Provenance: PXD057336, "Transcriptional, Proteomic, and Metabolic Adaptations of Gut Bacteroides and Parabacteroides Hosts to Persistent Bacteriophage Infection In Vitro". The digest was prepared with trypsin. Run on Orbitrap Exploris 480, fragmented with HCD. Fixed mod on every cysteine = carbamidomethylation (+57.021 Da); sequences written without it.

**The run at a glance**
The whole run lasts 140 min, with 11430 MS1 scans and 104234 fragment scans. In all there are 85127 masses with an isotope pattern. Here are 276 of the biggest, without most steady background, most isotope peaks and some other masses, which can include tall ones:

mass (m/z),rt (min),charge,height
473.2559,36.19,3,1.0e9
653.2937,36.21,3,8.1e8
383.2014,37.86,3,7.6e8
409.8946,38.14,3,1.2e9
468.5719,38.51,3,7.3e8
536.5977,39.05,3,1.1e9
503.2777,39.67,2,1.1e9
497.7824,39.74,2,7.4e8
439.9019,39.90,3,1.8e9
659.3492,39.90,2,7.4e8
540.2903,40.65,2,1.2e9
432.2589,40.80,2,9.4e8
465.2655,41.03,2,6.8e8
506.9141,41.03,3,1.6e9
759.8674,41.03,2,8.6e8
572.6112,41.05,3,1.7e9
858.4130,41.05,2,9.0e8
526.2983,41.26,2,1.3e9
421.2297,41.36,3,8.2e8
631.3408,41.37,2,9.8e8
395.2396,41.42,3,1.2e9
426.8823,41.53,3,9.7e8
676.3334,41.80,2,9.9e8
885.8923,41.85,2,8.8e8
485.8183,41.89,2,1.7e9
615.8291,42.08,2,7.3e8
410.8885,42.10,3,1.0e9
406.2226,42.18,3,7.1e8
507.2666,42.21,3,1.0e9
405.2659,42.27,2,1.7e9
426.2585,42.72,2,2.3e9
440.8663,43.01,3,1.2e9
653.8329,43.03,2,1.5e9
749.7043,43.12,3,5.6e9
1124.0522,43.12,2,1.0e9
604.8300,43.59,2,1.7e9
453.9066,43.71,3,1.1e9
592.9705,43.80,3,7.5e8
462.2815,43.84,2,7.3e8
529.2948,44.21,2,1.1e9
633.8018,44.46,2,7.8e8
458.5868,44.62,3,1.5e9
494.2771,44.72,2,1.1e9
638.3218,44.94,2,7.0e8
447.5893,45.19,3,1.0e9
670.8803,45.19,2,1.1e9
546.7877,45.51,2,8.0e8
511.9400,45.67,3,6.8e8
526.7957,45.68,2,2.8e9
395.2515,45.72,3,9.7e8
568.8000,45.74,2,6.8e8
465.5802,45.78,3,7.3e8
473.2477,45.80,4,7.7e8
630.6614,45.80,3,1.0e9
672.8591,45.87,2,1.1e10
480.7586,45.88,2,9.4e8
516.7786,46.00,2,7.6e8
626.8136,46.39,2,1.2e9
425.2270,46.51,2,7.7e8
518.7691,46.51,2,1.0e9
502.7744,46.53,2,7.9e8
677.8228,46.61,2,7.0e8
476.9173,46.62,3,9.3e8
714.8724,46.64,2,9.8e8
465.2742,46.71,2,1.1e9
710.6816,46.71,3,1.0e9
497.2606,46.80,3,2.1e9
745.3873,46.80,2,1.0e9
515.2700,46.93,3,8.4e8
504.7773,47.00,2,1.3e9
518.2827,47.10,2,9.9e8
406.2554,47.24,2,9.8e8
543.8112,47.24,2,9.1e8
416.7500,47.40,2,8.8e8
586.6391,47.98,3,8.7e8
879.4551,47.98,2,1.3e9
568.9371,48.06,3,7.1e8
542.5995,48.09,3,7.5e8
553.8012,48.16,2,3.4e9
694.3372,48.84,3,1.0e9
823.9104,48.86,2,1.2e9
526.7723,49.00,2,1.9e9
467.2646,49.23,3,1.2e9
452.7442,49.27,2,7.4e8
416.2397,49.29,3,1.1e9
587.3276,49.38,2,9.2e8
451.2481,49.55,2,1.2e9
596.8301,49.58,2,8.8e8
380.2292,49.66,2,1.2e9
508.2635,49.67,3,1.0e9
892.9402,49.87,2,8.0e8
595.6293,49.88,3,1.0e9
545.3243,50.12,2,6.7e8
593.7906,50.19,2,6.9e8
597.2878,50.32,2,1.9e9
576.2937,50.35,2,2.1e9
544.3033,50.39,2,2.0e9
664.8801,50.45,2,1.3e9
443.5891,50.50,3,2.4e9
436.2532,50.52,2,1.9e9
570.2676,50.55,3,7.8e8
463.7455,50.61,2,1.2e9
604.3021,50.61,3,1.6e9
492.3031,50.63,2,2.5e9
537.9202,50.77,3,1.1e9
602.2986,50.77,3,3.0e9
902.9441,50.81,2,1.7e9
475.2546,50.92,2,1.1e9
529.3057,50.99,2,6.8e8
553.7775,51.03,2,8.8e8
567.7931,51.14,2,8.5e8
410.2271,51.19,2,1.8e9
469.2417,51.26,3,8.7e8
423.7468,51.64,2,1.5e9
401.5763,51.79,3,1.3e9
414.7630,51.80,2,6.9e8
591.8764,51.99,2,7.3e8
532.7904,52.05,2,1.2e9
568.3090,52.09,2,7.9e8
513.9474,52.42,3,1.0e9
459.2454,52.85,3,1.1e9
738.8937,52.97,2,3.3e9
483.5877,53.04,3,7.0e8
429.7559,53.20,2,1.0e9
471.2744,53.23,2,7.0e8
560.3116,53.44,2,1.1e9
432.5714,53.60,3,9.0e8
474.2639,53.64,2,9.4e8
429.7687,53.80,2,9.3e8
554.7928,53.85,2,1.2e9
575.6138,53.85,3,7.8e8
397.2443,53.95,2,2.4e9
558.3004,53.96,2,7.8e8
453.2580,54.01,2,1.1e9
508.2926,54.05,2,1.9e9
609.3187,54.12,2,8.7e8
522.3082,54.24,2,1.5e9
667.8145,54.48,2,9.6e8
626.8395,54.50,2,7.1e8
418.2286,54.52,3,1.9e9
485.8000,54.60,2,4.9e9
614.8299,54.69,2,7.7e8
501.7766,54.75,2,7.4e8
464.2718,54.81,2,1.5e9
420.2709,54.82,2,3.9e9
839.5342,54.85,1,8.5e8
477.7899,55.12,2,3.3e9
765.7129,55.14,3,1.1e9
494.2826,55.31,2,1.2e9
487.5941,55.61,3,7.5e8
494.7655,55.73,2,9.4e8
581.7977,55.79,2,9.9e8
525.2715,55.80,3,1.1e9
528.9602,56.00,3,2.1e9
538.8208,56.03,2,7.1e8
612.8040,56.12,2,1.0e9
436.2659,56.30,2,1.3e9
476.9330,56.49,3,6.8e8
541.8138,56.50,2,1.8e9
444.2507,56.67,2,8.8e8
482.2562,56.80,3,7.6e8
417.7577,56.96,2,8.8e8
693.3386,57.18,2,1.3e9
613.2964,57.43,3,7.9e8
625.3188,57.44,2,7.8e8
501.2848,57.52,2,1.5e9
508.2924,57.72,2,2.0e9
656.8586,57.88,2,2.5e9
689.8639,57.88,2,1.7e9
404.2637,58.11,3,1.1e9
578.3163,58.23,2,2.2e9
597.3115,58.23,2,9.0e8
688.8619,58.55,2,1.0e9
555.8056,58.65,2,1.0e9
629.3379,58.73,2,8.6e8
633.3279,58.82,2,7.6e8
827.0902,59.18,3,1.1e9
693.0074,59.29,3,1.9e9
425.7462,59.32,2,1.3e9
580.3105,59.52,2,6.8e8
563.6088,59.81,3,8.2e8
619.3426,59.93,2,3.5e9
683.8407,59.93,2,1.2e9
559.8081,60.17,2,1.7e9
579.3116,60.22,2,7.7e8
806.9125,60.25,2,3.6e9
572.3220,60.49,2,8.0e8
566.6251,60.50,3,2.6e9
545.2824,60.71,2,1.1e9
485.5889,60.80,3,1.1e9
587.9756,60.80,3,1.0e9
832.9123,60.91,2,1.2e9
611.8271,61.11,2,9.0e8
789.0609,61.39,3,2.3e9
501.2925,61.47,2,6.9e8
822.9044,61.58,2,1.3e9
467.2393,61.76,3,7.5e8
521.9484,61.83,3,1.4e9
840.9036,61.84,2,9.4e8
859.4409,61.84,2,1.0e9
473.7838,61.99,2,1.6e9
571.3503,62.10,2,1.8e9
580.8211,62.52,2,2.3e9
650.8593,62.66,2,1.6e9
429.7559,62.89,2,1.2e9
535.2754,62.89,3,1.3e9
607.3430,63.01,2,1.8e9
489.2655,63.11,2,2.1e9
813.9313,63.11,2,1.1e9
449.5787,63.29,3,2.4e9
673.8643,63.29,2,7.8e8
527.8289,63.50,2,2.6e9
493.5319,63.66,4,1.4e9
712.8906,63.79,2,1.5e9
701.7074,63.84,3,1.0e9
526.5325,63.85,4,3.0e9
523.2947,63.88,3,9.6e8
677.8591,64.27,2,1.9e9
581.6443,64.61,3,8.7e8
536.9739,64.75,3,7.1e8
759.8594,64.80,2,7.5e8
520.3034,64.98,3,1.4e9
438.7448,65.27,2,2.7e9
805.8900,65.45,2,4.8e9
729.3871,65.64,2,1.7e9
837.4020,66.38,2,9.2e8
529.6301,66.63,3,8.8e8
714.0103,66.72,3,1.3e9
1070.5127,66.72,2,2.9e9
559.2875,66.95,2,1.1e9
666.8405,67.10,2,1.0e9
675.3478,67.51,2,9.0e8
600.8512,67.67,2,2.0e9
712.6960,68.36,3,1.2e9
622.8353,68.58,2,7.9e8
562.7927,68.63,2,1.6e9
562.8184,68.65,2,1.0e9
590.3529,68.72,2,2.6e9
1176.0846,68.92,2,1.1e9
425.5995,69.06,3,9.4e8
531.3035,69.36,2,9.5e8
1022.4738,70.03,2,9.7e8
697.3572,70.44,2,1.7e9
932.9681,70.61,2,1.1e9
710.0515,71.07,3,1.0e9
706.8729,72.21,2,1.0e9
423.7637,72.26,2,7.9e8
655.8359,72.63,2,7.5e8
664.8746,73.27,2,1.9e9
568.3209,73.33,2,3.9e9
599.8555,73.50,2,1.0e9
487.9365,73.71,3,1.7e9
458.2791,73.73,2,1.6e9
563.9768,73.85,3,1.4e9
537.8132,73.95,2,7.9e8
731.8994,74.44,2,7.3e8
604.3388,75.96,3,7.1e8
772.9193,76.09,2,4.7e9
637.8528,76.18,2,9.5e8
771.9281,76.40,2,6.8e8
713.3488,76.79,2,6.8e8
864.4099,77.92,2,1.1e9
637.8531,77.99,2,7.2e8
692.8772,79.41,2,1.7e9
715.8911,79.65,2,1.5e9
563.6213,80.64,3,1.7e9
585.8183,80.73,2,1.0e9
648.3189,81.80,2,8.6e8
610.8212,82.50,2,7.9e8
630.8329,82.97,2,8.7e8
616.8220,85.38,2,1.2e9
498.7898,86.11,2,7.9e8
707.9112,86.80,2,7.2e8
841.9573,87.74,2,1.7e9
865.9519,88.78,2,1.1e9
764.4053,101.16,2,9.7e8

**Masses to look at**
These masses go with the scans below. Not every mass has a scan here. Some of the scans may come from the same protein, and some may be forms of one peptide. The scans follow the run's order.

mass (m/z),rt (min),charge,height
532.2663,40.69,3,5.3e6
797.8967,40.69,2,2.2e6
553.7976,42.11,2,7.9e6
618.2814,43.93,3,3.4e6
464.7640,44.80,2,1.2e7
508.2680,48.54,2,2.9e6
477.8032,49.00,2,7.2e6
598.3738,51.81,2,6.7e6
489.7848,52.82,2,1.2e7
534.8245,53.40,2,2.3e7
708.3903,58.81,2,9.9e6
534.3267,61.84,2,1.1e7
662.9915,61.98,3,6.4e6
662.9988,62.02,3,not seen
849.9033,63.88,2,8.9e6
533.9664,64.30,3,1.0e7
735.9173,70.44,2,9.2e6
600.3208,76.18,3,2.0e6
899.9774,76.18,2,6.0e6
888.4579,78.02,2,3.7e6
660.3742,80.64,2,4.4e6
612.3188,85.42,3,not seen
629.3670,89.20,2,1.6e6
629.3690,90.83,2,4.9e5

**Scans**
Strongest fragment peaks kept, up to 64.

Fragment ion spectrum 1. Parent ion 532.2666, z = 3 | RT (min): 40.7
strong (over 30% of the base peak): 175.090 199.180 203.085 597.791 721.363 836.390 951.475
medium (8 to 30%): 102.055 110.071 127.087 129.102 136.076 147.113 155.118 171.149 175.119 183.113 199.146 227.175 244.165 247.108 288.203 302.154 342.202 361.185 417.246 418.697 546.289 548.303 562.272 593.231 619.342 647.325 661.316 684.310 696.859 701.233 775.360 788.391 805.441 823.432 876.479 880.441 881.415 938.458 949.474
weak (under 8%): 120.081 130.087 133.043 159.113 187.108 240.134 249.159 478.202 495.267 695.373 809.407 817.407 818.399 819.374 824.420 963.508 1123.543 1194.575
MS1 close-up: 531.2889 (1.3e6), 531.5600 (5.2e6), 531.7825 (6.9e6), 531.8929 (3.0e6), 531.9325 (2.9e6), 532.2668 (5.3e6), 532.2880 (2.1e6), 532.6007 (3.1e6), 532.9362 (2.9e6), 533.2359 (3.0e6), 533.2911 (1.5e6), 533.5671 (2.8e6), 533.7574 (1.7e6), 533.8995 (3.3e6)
Peak identities: 147.113: y1+, 695.373: y6+, 823.432: y8+, 938.458: y9+, 1123.543: y11+, 562.272: y11++, 1194.575: y12+, 597.791: y12++, 647.325: y13++, 696.859: y14++, 203.085: b2+, 302.154: b3+, 129.102: y1-H2O+, 130.087: y1-NH3+, 175.090: a2+, 102.055: Imm-E, 136.076: Imm-Y
Top hit: AMVVAGQDGAYGKAEK [near certain]
Source protein: Alpha-2-macroglobulin (DWX27_17335, A0AAQ0LKN6, Bacteroides intestinalis)
Probable second peptide in the scan: EYCHEVNDEELR [z=3] - 175.119: y1+, 288.203: y2+, 417.246: y3+, 546.289: y4+, 661.316: y5+, 775.360: y6+

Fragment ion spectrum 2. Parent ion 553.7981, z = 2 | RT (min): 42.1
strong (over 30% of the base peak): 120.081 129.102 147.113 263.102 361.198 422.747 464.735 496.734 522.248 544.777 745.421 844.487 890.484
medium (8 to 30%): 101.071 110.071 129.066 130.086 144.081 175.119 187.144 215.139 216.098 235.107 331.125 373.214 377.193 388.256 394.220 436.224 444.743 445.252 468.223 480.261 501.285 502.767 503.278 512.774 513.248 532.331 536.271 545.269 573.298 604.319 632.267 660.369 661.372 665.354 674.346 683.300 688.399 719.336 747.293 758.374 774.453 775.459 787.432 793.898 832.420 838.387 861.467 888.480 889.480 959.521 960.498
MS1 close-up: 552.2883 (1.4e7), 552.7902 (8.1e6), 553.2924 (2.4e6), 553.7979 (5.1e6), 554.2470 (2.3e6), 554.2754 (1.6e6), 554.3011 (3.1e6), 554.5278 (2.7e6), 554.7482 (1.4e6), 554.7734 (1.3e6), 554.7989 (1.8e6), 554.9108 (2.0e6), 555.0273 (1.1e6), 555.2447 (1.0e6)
Peak identities: 147.113: y1+, 388.256: y3+, 503.278: y4+, 688.399: y6+, 745.421: y7+, 373.214: y7++, 844.487: y8+, 422.747: y8++, 959.521: y9+, 480.261: y9++, 263.102: b2+, 719.336: b7+, 832.420: b8+, 129.102: y1-H2O+, 130.086: y1-NH3+, 235.107: a2+, 101.071: Imm-Q, 120.081: Imm-F
Top hit: FDVGGKDIQK [near certain]
Source protein: Alpha-2-macroglobulin (DWX27_17335, A0AAQ0LKN6, Bacteroides intestinalis)

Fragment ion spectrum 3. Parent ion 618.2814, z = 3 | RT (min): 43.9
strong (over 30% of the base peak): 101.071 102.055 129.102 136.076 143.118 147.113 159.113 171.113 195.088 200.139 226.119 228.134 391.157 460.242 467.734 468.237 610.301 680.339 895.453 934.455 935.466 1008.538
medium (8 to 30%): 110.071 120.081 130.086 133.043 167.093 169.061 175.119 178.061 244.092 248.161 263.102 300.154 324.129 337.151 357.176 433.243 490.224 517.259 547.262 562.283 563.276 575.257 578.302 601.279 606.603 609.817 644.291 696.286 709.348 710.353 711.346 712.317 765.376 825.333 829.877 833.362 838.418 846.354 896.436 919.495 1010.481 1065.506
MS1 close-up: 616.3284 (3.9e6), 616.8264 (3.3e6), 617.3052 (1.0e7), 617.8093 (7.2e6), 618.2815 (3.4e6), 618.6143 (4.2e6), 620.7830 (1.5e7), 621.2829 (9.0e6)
Peak identities: 175.119: y1+, 490.224: y4+, 644.291: y10++, 829.877: y13++, 195.088: b2+, 324.129: b3+, 167.093: a2+, 101.071: Imm-Q, 102.055: Imm-E, 110.071: Imm-H, 120.081: Imm-F, 133.043: Imm-C(cam), 136.076: Imm-Y
Top hit: GHEELYACQFKEEGR [very likely]
Source protein: Glycosyl hydrolase family 95 N-terminal domain-containing protein (EAJ06_03845, A0A4Q5HJA8, Bacteroides intestinalis)
Probable second peptide in the scan: VAEPQFEGQTK [z=2] - 147.113: y1+, 171.113: b2+, 248.161: y2+, 300.154: b3+, 433.243: y4+, 562.283: y5+, 709.348: y6+, 934.455: y8+

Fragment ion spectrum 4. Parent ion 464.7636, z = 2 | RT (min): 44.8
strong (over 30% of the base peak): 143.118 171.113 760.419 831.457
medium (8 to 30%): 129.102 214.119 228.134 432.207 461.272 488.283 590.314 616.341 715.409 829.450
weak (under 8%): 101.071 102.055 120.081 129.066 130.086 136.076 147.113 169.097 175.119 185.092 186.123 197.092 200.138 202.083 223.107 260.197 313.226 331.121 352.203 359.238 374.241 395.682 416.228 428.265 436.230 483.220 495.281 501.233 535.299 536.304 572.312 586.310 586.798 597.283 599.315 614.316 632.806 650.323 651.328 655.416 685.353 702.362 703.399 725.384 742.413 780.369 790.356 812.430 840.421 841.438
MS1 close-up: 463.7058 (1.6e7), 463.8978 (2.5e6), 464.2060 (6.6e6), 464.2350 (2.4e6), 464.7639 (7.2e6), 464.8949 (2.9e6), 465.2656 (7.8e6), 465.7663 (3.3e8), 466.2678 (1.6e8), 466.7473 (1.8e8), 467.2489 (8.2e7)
Peak identities: 175.119: y1+, 359.238: y3+, 488.283: y4+, 616.341: y5+, 715.409: y6+, 829.450: y7+, 214.119: b2+, 599.315: y5-NH3+, 812.430: y7-NH3+, 197.092: b2-NH3+, 186.123: a2+, 101.071: Imm-Q, 102.055: Imm-E
Top hit: VNVQEAIR [near certain]
Source protein: Alpha-2-macroglobulin (DWX27_17335, A0AAQ0LKN6, Bacteroides intestinalis)

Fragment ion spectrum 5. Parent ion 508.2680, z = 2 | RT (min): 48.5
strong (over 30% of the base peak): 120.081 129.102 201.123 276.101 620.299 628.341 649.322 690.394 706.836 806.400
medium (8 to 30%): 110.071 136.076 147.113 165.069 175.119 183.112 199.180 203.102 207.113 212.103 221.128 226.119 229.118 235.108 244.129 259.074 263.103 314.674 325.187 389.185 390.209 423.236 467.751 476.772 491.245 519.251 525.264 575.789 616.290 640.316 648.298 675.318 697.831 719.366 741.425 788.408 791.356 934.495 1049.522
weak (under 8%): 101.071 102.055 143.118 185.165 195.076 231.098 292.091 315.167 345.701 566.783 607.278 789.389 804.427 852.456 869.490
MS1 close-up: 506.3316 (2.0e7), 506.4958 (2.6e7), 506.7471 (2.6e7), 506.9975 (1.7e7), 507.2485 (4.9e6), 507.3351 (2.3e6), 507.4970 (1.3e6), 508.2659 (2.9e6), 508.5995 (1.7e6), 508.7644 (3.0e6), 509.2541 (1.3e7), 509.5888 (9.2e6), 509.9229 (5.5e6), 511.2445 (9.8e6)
Peak identities: 175.119: y1+, 423.236: y3+, 690.394: y6+, 345.701: y6++, 804.427: y7+, 212.103: b2+, 195.076: b2-NH3+, 120.081: Imm-F
Top hit: NPNPAVTFR [very likely]
Source protein: Alpha-2-macroglobulin (DWX27_17335, A0AAQ0LKN6, Bacteroides intestinalis)
Probable second peptide in the scan: IDFTDKSVTENTR [z=3] - 229.118: b2+, 390.209: y3+, 519.251: y4+, 620.299: y5+, 719.366: y6+, 806.400: y7+, 934.495: y8+, 1049.522: y9+

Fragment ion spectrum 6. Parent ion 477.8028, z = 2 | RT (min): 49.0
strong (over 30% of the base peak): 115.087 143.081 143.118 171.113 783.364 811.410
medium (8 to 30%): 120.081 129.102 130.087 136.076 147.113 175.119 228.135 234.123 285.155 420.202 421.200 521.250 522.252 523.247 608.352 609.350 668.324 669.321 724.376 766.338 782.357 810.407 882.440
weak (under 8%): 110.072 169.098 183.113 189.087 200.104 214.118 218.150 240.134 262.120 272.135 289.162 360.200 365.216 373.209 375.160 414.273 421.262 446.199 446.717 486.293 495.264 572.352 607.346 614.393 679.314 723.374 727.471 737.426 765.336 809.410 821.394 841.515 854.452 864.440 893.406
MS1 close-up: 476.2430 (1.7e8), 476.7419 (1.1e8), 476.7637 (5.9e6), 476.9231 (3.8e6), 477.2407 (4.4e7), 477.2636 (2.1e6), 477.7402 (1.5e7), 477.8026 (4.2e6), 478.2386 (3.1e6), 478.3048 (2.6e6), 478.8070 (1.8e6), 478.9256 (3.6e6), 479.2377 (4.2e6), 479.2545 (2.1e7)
Peak identities: 147.113: y1+, 373.209: y3+, 486.293: y4+, 614.393: y5+, 727.471: y6+, 841.515: y7+, 421.262: y7++, 228.135: b2+, 129.102: y1-H2O+, 130.087: y1-NH3+
Top hit: INLKLPEK [very likely]
Source protein: Alpha-2-macroglobulin (DWX27_17335, A0AAQ0LKN6, Bacteroides intestinalis)

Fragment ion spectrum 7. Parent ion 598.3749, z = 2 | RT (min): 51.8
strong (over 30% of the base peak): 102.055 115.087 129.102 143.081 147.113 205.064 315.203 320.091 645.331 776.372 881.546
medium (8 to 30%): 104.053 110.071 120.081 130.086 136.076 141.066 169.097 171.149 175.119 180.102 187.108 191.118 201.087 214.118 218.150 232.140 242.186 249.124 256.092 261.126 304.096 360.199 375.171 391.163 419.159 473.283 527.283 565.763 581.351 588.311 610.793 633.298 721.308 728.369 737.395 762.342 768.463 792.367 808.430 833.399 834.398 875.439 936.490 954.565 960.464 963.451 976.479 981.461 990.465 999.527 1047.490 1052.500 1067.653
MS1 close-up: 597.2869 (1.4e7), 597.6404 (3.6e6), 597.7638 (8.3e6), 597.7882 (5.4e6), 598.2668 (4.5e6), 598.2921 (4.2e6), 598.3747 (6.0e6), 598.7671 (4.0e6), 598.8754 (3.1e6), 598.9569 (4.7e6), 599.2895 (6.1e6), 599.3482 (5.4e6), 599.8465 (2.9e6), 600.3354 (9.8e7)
Peak identities: 147.113: y1+, 218.150: y2+, 315.203: y3+, 954.565: y9+, 1067.653: y10+, 242.186: b2+, 768.463: b7+, 881.546: b8+, 129.102: y1-H2O+, 130.086: y1-NH3+, 102.055: Imm-E
Top hit: KLAENVLIPAK [near certain]
Source protein: Alpha-2-macroglobulin (DWX27_17335, A0AAQ0LKN6, Bacteroides intestinalis)
Probable second peptide in the scan: M[+15.9949]GDVMGDLQGR [z=2] - 175.119: y1+, 205.064: b2+, 232.140: y2+, 320.091: b3+, 360.199: y3+, 419.159: b4+, 473.283: y4+, 588.311: y5+, 645.331: y6+, 776.372: y7+, 875.439: y8+, 990.465: y9+, 1047.490: y10+

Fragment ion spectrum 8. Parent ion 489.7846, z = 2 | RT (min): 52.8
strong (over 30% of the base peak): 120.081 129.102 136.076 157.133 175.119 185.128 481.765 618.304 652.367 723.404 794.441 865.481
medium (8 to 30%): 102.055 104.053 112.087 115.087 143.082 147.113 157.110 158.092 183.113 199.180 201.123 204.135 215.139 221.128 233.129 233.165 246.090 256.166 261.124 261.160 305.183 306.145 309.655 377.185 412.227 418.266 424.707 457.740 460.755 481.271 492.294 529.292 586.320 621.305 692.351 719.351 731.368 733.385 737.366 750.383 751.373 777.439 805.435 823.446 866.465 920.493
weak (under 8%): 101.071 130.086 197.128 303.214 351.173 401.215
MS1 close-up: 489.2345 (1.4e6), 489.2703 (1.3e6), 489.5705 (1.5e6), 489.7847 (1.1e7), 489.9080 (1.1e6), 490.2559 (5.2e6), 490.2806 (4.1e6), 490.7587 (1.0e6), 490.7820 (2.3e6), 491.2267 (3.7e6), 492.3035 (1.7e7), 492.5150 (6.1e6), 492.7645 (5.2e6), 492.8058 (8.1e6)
Peak identities: 147.113: y1+, 204.135: y2+, 305.183: y3+, 418.266: y4+, 652.367: y6+, 723.404: y7+, 794.441: y8+, 865.481: y9+, 185.128: b2+, 256.166: b3+, 129.102: y1-H2O+, 130.086: y1-NH3+, 157.133: a2+, 481.271: precursor-NH3++, 115.087: int AA-CO, 143.082: int AA, 197.128: int LT-H2O, 215.139: int LT, 306.145: int AAY, 377.185: int AAAY, 136.076: Imm-Y
Top hit: LAAAYALTGK [near certain]
Source protein: Alpha-2-macroglobulin (DWX27_17335, A0AAQ0LKN6, Bacteroides intestinalis)

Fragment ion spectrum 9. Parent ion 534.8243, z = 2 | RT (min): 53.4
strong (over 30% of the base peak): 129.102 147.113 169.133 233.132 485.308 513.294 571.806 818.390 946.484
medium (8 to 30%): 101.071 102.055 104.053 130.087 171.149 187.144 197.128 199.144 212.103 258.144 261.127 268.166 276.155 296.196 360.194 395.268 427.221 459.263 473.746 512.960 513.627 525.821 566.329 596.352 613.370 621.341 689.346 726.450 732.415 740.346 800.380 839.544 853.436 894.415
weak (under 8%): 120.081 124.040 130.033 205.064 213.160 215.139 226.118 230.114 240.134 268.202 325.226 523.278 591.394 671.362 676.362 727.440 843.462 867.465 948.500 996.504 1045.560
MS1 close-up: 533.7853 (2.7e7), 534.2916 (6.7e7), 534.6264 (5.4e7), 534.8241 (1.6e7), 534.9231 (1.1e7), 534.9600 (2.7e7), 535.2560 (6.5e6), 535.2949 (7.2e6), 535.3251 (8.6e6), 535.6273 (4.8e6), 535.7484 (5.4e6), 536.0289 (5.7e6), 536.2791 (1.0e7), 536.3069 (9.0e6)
Peak identities: 147.113: y1+, 485.308: y4+, 613.370: y5+, 726.450: y6+, 839.544: y7+, 230.114: b2+, 129.102: y1-H2O+, 130.087: y1-NH3+, 212.103: b2-H2O+, 566.329: b5-H2O+, 101.071: a1+, 525.821: precursor-H2O++
Top hit: QTILQPQIK [near certain]
Source protein: Alpha-2-macroglobulin (DWX27_17335, A0AAQ0LKN6, Bacteroides intestinalis)
Probable second peptide in the scan: M[+15.9949]IVVPVKEGENIEK [z=3] - 261.127: b2+, 276.155: y2+, 360.194: b3+, 459.263: b4+, 689.346: y6+, 818.390: y7+, 946.484: y8+, 1045.560: y9+

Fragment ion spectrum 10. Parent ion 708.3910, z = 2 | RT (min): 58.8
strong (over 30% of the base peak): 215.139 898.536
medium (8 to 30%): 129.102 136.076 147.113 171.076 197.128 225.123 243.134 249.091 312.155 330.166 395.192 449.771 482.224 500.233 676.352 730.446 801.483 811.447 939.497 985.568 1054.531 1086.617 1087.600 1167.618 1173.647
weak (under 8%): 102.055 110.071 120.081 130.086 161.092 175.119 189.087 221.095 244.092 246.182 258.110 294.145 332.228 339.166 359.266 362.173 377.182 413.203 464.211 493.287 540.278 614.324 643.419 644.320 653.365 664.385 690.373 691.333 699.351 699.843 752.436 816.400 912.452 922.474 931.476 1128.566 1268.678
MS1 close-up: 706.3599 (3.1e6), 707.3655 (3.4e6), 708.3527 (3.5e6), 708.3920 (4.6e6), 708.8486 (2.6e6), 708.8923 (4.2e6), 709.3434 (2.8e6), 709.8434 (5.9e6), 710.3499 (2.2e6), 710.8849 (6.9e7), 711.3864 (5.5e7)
Peak identities: 147.113: y1+, 246.182: y2+, 359.266: y3+, 643.419: y6+, 730.446: y7+, 801.483: y8+, 898.536: y9+, 449.771: y9++, 985.568: y10+, 493.287: y10++, 1086.617: y11+, 1173.647: y12+, 243.134: b2+, 330.166: b3+, 129.102: y1-H2O+, 130.086: y1-NH3+, 225.123: b2-H2O+, 312.155: b3-H2O+, 413.203: b4-H2O+, 500.233: b5-H2O+, 102.055: a1+, 215.139: a2+, 161.092: int ST-CO, 171.076: int ST-H2O, 189.087: int ST, 540.278: int PASGNI
Top hit: ELSTSPASGNIIVK [near certain]
Source protein: Alpha-2-macroglobulin (DWX27_17335, A0AAQ0LKN6, Bacteroides intestinalis)
Probable second peptide in the scan: M[+15.9949]TIDQFNFAGKK [z=2] - 249.091: b2+, 332.228: y3+, 362.173: b3+, 811.447: y7+, 1054.531: y9+, 1167.618: y10+

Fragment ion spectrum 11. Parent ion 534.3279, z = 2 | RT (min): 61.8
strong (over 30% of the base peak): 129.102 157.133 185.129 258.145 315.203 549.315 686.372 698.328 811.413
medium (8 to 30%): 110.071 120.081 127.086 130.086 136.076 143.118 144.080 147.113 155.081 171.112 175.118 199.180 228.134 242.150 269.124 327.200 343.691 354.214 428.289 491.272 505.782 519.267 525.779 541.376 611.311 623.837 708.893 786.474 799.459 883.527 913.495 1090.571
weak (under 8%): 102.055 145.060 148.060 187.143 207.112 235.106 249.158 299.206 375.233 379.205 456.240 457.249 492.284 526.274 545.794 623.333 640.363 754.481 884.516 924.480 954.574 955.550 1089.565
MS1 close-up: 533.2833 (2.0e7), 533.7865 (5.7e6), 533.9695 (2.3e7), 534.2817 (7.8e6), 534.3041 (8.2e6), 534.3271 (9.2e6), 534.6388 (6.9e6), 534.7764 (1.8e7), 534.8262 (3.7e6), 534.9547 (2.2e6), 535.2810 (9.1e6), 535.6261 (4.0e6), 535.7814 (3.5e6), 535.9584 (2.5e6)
Compared with scan 7, this peptide measures about 128.09 Da lighter. The peaks in common include scan 7's y1+, y3+ and y9+. Moved by the same mass: scan 7's b7+ to 640.363 (b6+ here).
Peak identities: 147.113: y1+, 315.203: y3+, 428.289: y4+, 541.376: y5+, 754.481: y7+, 883.527: y8+, 954.574: y9+, 185.129: b2+, 640.363: b6+, 129.102: y1-H2O+, 130.086: y1-NH3+, 623.333: b6-NH3+, 157.133: a2+, 327.200: int NVL, 102.055: Imm-E
Top hit: LAENVLIPAK [near certain]
Source protein: Alpha-2-macroglobulin (DWX27_17335, A0AAQ0LKN6, Bacteroides intestinalis)

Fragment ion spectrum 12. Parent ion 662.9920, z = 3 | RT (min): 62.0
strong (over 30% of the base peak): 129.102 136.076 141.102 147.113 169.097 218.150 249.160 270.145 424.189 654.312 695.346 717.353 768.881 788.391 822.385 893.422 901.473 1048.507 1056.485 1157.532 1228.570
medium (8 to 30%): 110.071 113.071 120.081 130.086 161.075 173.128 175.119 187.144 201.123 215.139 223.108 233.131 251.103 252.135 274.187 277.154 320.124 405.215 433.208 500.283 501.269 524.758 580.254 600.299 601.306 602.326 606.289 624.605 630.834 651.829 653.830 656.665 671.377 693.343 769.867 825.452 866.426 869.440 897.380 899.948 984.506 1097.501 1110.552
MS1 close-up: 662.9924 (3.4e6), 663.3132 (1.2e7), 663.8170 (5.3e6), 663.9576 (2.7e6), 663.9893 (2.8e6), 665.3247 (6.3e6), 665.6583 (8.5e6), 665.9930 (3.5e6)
Peak identities: 147.113: y1+, 218.150: y2+, 501.269: y5+, 601.306: y12++, 651.829: y13++, 695.346: y14++, 768.881: y15++, 251.103: b2+, 129.102: y1-H2O+, 130.086: y1-NH3+, 201.123: y2-NH3+, 320.124: b3-H2O+, 433.208: b4-H2O+, 223.108: a2+, 120.081: Imm-F, 136.076: Imm-Y
Top hit: YSSLFSTGGDETLKPADAK [very likely]
Source protein: Alpha-2-macroglobulin (DWX27_17335, A0AAQ0LKN6, Bacteroides intestinalis)
Probable second peptide in the scan: LYM[+15.9949]IADNDVVR [z=2] - 175.119: y1+, 274.187: y2+, 277.154: b2+, 424.189: b3+, 602.326: y5+, 717.353: y6+, 788.391: y7+, 901.473: y8+, 1048.507: y9+

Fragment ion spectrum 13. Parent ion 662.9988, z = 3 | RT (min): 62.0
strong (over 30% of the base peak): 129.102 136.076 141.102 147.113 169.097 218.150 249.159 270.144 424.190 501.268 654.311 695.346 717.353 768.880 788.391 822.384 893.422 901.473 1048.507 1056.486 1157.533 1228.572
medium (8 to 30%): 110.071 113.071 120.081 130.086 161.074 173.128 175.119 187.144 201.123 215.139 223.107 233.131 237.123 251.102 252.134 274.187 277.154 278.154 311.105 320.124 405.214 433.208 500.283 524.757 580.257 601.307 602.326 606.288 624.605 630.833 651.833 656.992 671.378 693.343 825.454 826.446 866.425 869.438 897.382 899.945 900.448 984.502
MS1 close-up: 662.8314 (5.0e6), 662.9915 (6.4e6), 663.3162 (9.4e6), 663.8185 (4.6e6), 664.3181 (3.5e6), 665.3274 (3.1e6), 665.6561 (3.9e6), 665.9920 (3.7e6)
The same precursor as scan 12 and at about the same time. Recurring here: that scan's b2+, y1+, y2+, y5+, y12++, y13++, y14++ and y15++.
Peak identities: 147.113: y1+, 218.150: y2+, 501.268: y5+, 601.307: y12++, 651.833: y13++, 695.346: y14++, 768.880: y15++, 251.102: b2+, 129.102: y1-H2O+, 130.086: y1-NH3+, 201.123: y2-NH3+, 320.124: b3-H2O+, 433.208: b4-H2O+, 223.107: a2+, 656.992: precursor-H2O+++, 120.081: Imm-F, 136.076: Imm-Y
Top hit: YSSLFSTGGDETLKPADAK [very likely]
Source protein: Alpha-2-macroglobulin (DWX27_17335, A0AAQ0LKN6, Bacteroides intestinalis)
Probable second peptide in the scan: LYM[+15.9949]IADNDVVR [z=2] - 175.119: y1+, 274.187: y2+, 277.154: b2+, 424.190: b3+, 602.326: y5+, 717.353: y6+, 788.391: y7+, 901.473: y8+, 1048.507: y9+

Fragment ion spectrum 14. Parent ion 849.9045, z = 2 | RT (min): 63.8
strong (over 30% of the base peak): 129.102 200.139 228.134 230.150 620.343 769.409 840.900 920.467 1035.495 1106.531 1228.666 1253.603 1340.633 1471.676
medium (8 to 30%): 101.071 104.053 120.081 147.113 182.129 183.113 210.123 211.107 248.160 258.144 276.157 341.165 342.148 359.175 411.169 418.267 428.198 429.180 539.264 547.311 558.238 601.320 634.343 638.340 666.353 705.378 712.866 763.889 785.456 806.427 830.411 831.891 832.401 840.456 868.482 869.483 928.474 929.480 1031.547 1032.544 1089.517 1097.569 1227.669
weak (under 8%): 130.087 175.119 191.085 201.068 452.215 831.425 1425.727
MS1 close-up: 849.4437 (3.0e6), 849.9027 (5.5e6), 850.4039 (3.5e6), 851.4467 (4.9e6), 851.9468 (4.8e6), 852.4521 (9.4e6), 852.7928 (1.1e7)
Peak identities: 147.113: y1+, 248.160: y2+, 418.267: y4+, 547.311: y5+, 634.343: y6+, 705.378: y7+, 806.427: y8+, 920.467: y9+, 1035.495: y10+, 1106.531: y11+, 1253.603: y12+, 1340.633: y13+, 1471.676: y14+, 228.134: b2+, 359.175: b3+, 129.102: y1-H2O+, 130.087: y1-NH3+, 230.150: y2-H2O+, 210.123: b2-H2O+, 211.107: b2-NH3+, 341.165: b3-H2O+, 342.148: b3-NH3+, 428.198: b4-H2O+, 429.180: b4-NH3+, 101.071: a1+, 200.139: a2+, 840.900: precursor-H2O++, 104.053: Imm-M, 120.081: Imm-F
Top hit: QVMSFADNTASEGLTK [near certain]
Source protein: Alpha-2-macroglobulin (DWX27_17335, A0AAQ0LKN6, Bacteroides intestinalis)

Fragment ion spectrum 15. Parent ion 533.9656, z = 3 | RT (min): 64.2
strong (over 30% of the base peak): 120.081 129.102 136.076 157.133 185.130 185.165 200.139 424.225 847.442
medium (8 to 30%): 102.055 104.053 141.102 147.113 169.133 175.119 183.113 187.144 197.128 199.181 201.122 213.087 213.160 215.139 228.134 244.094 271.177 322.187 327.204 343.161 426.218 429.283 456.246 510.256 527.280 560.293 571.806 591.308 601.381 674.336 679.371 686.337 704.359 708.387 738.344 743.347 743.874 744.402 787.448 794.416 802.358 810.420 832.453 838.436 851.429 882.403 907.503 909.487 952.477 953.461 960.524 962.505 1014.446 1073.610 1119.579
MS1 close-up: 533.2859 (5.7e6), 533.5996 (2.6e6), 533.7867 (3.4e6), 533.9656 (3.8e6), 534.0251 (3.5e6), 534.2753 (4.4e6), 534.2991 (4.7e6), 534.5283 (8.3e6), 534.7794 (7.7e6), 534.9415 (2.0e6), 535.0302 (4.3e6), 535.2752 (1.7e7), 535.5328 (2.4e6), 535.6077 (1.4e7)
Relative to scan 11, the neutral mass is about 532.23 Da heavier. Recurring here: scan 11's b2+. Moved by the same mass: scan 11's y3+ to 847.442 (y7+ here), y4+ to 960.524 (y8+ here), y5+ to 1073.610 (y9+ here).
Peak identities: 175.119: y1+, 322.187: y2+, 847.442: y7+, 424.225: y7++, 960.524: y8+, 1073.610: y9+, 708.387: y12++, 185.130: b2+, 527.280: b5+, 510.256: b5-NH3+, 157.133: a2+, 327.204: int NVL, 343.161: int ENV, 456.246: int ENVL, 102.055: Imm-E, 120.081: Imm-F
Top hit: LAENVLIPAKNDFR [very likely]
Source protein: Alpha-2-macroglobulin (DWX27_17335, A0AAQ0LKN6, Bacteroides intestinalis)

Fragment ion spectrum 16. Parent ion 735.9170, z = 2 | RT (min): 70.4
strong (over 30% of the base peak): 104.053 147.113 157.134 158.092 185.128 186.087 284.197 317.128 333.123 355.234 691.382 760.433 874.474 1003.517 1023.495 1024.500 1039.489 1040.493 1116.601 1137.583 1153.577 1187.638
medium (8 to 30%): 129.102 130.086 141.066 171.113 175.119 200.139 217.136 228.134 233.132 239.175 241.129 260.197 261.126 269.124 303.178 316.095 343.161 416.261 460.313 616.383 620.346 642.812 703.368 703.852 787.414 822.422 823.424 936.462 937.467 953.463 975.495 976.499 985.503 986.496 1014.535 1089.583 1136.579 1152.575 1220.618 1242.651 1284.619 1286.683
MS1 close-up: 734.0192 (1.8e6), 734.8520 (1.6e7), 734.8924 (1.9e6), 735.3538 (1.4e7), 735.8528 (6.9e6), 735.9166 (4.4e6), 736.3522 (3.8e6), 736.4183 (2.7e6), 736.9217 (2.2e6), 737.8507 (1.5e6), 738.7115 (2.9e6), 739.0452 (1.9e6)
Peak identities: 175.119: y1+, 303.178: y2+, 416.261: y3+, 616.383: y5+, 760.433: y7+, 874.474: y8+, 1003.517: y9+, 1116.601: y10+, 1187.638: y11+, 185.128: b2+, 284.197: b3+, 355.234: b4+, 158.092: y1-NH3+, 985.503: y9-H2O+, 986.496: y9-NH3+, 157.134: a2+
Top hit: ALVALENGSTVLQR [near certain]
Source protein: Alpha-2-macroglobulin (DWX27_17335, A0AAQ0LKN6, Bacteroides intestinalis)
Probable second peptide in the scan: NAM[+15.9949]LSNMACSLIK [z=2] - 147.113: y1+, 186.087: b2+, 260.197: y2+, 333.123: b3+, 460.313: y4+, 620.346: y5+, 691.382: y6+, 822.422: y7+, 936.462: y8+, 1023.495: y9+, 1136.579: y10+

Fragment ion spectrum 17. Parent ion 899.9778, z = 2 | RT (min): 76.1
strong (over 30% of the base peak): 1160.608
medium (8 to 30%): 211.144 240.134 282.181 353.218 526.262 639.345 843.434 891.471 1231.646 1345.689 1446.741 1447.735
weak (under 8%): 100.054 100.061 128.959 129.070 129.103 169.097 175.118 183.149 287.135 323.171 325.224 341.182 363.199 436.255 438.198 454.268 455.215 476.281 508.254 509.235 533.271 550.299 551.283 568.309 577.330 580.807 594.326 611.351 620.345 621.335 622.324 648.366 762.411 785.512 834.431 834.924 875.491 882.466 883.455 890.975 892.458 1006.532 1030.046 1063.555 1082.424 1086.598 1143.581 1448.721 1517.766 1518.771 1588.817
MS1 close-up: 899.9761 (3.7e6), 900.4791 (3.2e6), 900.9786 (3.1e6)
Peak identities: 175.118: y1+, 363.199: y3+, 476.281: y4+, 577.330: y5+, 648.366: y6+, 762.411: y7+, 875.491: y8+, 1006.532: y9+, 1063.555: y10+, 1160.608: y11+, 580.807: y11++, 1231.646: y12+, 1345.689: y13+, 1446.741: y14+, 1517.766: y15+, 1588.817: y16+, 843.434: y17++, 211.144: b2+, 282.181: b3+, 353.218: b4+, 454.268: b5+, 568.309: b6+, 639.345: b7+, 1143.581: y11-NH3+, 834.431: y17-H2O++, 834.924: y17-NH3++, 436.255: b5-H2O+, 550.299: b6-H2O+, 551.283: b6-NH3+, 621.335: b7-H2O+, 622.324: b7-NH3+, 183.149: a2+, 325.224: a4+, 611.351: a7+, 890.975: precursor-H2O++, 891.471: precursor-NH3++, 169.097: int PA, 240.134: int PAA, 287.135: int ATN, 341.182: int PAAT, 526.262: int PAATNA, 1447.735: y14+ isotope, 1518.771: y15+ isotope
Top hit: LPAATNAPGMLNATLTSR [near certain]
Source protein: Alpha-2-macroglobulin (DWX27_17335, A0AAQ0LKN6, Bacteroides intestinalis)

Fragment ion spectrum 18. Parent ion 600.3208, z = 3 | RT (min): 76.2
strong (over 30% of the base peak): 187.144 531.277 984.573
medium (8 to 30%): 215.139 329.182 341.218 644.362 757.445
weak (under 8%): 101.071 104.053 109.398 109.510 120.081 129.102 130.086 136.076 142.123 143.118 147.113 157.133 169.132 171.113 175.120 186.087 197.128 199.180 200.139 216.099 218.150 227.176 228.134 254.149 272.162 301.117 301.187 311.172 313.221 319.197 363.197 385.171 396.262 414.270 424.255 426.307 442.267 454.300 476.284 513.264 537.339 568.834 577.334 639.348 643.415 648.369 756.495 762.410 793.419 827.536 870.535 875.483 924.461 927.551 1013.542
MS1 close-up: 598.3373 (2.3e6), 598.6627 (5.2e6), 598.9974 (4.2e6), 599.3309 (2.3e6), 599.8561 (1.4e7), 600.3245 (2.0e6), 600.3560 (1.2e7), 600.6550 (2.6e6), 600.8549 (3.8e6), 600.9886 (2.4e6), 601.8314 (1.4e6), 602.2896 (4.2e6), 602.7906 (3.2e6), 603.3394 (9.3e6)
The same neutral mass as scan 17, at another charge and at about the same time. The peaks in common include scan 17's b7+, y1+, y3+, y4+, y5+, y6+, y7+ and y8+.
Peak identities: 175.120: y1+, 363.197: y3+, 476.284: y4+, 577.334: y5+, 648.369: y6+, 762.410: y7+, 875.483: y8+, 639.348: b7+, 793.419: b9+, 924.461: b10+, 104.053: Imm-M
Top hit: LPAATNAPGMLNATLTSR [very likely]
Source protein: Alpha-2-macroglobulin (DWX27_17335, A0AAQ0LKN6, Bacteroides intestinalis)
Probable second peptide in the scan: TIGGIIIPDTAK [z=2] - 147.113: y1+, 215.139: b2+, 218.150: y2+, 272.162: b3+, 319.197: y3+, 329.182: b4+, 442.267: b5+, 531.277: y5+, 644.362: y6+, 757.445: y7+, 870.535: y8+, 927.551: y9+, 984.573: y10+

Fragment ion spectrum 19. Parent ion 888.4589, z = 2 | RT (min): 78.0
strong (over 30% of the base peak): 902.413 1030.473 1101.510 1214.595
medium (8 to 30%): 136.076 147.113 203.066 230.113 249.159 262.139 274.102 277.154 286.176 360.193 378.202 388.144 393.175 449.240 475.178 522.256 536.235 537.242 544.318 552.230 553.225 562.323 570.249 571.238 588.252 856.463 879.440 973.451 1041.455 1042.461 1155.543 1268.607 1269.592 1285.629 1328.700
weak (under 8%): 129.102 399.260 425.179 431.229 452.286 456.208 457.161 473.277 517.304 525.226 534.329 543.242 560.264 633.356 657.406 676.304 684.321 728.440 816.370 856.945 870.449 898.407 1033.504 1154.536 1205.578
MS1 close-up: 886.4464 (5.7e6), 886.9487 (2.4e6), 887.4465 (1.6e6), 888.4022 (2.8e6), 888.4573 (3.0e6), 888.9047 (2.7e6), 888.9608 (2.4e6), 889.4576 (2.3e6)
Peak identities: 902.413: y8+, 973.451: y9+, 1030.473: y10+, 1101.510: y11+, 1214.595: y12+, 1285.629: y13+, 277.154: b2+, 378.202: b3+, 562.323: b5+, 1268.607: y13-NH3+, 360.193: b3-H2O+, 473.277: b4-H2O+, 544.318: b5-H2O+, 728.440: b7-H2O+, 249.159: a2+, 534.329: a5+, 286.176: int TLA, 399.260: int TLAL, 449.240: int YTLA, 136.076: Imm-Y
Top hit: LYTLALAGAPEQGAMNR [near certain]
Source protein: Alpha-2-macroglobulin (DWX27_17335, A0AAQ0LKN6, Bacteroides intestinalis)

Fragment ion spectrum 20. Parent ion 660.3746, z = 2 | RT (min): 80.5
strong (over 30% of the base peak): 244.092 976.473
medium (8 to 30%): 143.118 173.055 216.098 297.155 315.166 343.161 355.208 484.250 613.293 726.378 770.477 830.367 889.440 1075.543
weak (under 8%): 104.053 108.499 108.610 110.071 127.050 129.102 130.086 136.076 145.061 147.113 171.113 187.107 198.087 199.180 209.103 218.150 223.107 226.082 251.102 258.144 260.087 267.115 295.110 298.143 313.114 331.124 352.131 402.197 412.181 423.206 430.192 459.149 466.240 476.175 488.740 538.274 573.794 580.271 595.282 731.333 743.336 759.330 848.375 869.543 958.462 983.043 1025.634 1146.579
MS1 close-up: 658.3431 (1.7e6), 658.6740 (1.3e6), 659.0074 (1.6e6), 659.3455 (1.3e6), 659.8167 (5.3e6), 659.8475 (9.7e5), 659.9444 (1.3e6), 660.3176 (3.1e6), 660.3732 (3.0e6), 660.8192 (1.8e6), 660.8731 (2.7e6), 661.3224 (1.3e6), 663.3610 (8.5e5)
Peak identities: 147.113: y1+, 770.477: y7+, 869.543: y8+, 1025.634: y10+, 295.110: b2+, 352.131: b3+, 129.102: y1-H2O+, 130.086: y1-NH3+, 267.115: a2+, 104.053: Imm-M, 136.076: Imm-Y
Top hit: MYGVVPVLVTNK [very likely]
Source protein: Alpha-2-macroglobulin (DWX27_17335, A0AAQ0LKN6, Bacteroides intestinalis)

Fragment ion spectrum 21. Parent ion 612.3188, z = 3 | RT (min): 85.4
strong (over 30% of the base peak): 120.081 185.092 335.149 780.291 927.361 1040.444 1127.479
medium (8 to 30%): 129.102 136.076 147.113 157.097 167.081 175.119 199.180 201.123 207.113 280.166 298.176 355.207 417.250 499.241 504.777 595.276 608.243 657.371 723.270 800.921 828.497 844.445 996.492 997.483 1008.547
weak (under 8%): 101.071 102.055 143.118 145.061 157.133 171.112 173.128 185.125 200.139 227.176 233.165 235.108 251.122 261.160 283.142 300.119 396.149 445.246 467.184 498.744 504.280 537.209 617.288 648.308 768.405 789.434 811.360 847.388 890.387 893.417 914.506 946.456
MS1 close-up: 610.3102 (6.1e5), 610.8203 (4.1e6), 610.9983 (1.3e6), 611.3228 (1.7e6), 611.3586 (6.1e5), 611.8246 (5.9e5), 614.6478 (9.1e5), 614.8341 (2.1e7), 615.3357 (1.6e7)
Peak identities: 147.113: y1+, 789.434: y7+, 657.371: y12++, 800.921: y15++, 844.445: y16++, 235.108: b2+, 129.102: y1-H2O+, 200.139: y2-H2O+, 201.123: y2-NH3+, 207.113: a2+, 102.055: Imm-E, 120.081: Imm-F
Top hit: FSDATPKEAVEEILSAK [very likely]
Source protein: Alpha-2-macroglobulin (DWX27_17335, A0AAQ0LKN6, Bacteroides intestinalis)

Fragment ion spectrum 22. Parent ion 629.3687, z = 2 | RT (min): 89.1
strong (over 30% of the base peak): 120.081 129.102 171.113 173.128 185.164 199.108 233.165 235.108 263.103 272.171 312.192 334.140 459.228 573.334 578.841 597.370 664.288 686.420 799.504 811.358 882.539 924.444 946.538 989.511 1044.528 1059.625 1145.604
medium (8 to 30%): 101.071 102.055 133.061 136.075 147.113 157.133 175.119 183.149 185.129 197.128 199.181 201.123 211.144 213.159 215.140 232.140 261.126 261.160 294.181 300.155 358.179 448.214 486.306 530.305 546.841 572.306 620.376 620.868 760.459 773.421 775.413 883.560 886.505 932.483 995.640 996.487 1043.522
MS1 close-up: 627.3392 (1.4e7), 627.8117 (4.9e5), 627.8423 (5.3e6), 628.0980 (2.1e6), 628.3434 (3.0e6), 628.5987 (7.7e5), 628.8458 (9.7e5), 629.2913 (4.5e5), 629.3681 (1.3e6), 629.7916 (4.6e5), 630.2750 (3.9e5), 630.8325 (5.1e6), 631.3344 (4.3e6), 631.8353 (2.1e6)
Peak identities: 175.119: y1+, 272.171: y2+, 486.306: y4+, 573.334: y5+, 686.420: y6+, 799.504: y7+, 946.538: y8+, 1059.625: y9+, 578.841: y10++, 199.108: b2+, 312.192: b3+, 459.228: b4+, 572.306: b5+, 882.539: y8-CH4SO+, 546.841: y10-CH4SO++, 294.181: b3-H2O+, 171.113: a2+, 597.370: precursor-CH4SO++, 358.179: int PLM[+15.9949]
Top hit: TPLM[+15.9949]LLSTLPR [near certain]
Source protein: Alpha-2-macroglobulin (DWX27_17335, A0AAQ0LKN6, Bacteroides intestinalis)
Probable second peptide in the scan: DFALFTDTDGR [z=2] - 232.140: y2+, 263.103: b2+, 334.140: b3+, 448.214: y4+, 664.288: y6+, 811.358: y7+, 924.444: y8+

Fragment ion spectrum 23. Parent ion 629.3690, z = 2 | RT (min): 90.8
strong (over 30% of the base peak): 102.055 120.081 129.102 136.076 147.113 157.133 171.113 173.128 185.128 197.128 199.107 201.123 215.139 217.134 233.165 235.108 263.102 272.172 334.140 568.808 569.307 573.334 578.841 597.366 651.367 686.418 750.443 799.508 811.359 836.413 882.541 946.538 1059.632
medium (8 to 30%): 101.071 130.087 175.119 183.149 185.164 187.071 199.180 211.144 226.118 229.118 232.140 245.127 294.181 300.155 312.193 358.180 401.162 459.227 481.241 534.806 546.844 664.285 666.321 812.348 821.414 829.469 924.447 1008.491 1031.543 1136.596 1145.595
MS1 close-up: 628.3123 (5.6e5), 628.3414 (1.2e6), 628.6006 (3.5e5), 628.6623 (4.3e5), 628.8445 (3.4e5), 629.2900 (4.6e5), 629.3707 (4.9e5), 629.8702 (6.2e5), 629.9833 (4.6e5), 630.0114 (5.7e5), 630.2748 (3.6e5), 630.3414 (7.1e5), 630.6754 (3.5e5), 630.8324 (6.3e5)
Same precursor as scan 22, but 2 min later. Recurring here: that scan's y1+, y2+, y5+, y6+, y7+, y8+, y9+ and y10++.
Peak identities: 175.119: y1+, 272.172: y2+, 573.334: y5+, 686.418: y6+, 799.508: y7+, 946.538: y8+, 1059.632: y9+, 578.841: y10++, 199.107: b2+, 312.193: b3+, 459.227: b4+, 882.541: y8-CH4SO+, 546.844: y10-CH4SO++, 294.181: b3-H2O+, 171.113: a2+, 597.366: precursor-CH4SO++, 358.180: int PLM[+15.9949]
Top hit: TPLM[+15.9949]LLSTLPR [very likely]
Source protein: Alpha-2-macroglobulin (DWX27_17335, A0AAQ0LKN6, Bacteroides intestinalis)

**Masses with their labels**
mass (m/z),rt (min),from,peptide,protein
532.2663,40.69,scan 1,AMVVAGQDGAYGKAEK,Alpha-2-macroglobulin (A0AAQ0LKN6)
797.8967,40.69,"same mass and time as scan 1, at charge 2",AMVVAGQDGAYGKAEK,Alpha-2-macroglobulin (A0AAQ0LKN6)
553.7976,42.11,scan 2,FDVGGKDIQK,Alpha-2-macroglobulin (A0AAQ0LKN6)
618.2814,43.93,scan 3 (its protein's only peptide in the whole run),GHEELYACQFKEEGR,Glycosyl hydrolase family 95 N-terminal domain-containing protein (A0A4Q5HJA8) (rests on one peptide)
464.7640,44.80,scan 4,VNVQEAIR,Alpha-2-macroglobulin (A0AAQ0LKN6)
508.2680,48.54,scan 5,NPNPAVTFR,Alpha-2-macroglobulin (A0AAQ0LKN6)
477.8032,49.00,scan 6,INLKLPEK,Alpha-2-macroglobulin (A0AAQ0LKN6)
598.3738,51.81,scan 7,KLAENVLIPAK,Alpha-2-macroglobulin (A0AAQ0LKN6)
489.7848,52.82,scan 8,LAAAYALTGK,Alpha-2-macroglobulin (A0AAQ0LKN6)
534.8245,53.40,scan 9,QTILQPQIK,Alpha-2-macroglobulin (A0AAQ0LKN6)
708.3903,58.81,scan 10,ELSTSPASGNIIVK,Alpha-2-macroglobulin (A0AAQ0LKN6)
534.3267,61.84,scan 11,LAENVLIPAK,Alpha-2-macroglobulin (A0AAQ0LKN6)
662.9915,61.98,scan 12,YSSLFSTGGDETLKPADAK,Alpha-2-macroglobulin (A0AAQ0LKN6)
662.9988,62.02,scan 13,YSSLFSTGGDETLKPADAK,Alpha-2-macroglobulin (A0AAQ0LKN6)
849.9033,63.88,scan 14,QVMSFADNTASEGLTK,Alpha-2-macroglobulin (A0AAQ0LKN6)
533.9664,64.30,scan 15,LAENVLIPAKNDFR,Alpha-2-macroglobulin (A0AAQ0LKN6)
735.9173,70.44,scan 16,ALVALENGSTVLQR,Alpha-2-macroglobulin (A0AAQ0LKN6)
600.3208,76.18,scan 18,LPAATNAPGMLNATLTSR,Alpha-2-macroglobulin (A0AAQ0LKN6)
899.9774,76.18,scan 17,LPAATNAPGMLNATLTSR,Alpha-2-macroglobulin (A0AAQ0LKN6)
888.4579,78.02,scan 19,LYTLALAGAPEQGAMNR,Alpha-2-macroglobulin (A0AAQ0LKN6)
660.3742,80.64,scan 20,MYGVVPVLVTNK,Alpha-2-macroglobulin (A0AAQ0LKN6)
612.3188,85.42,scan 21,FSDATPKEAVEEILSAK,Alpha-2-macroglobulin (A0AAQ0LKN6)
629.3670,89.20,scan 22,TPLM[+15.9949]LLSTLPR,Alpha-2-macroglobulin (A0AAQ0LKN6)
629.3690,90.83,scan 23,TPLM[+15.9949]LLSTLPR,Alpha-2-macroglobulin (A0AAQ0LKN6)

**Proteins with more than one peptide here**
- Scans 1, 2, 4, 5, 6, 7, 8, 9, 10, 11, 12, 13, 14, 15, 16, 17, 18, 19, 20, 21, 22 and 23: 19 peptides of Alpha-2-macroglobulin (DWX27_17335, A0AAQ0LKN6, Bacteroides intestinalis). These scans cover residues 170-186, 236-250, 463-478, 628-637, 742-749, 829-846, 1031-1044, 1090-1110, 1184-1202, 1239-1254, 1260-1270, 1361-1369, 1452-1459, 1543-1559, 1574-1583 and 1695-1708 of its 1872 residues.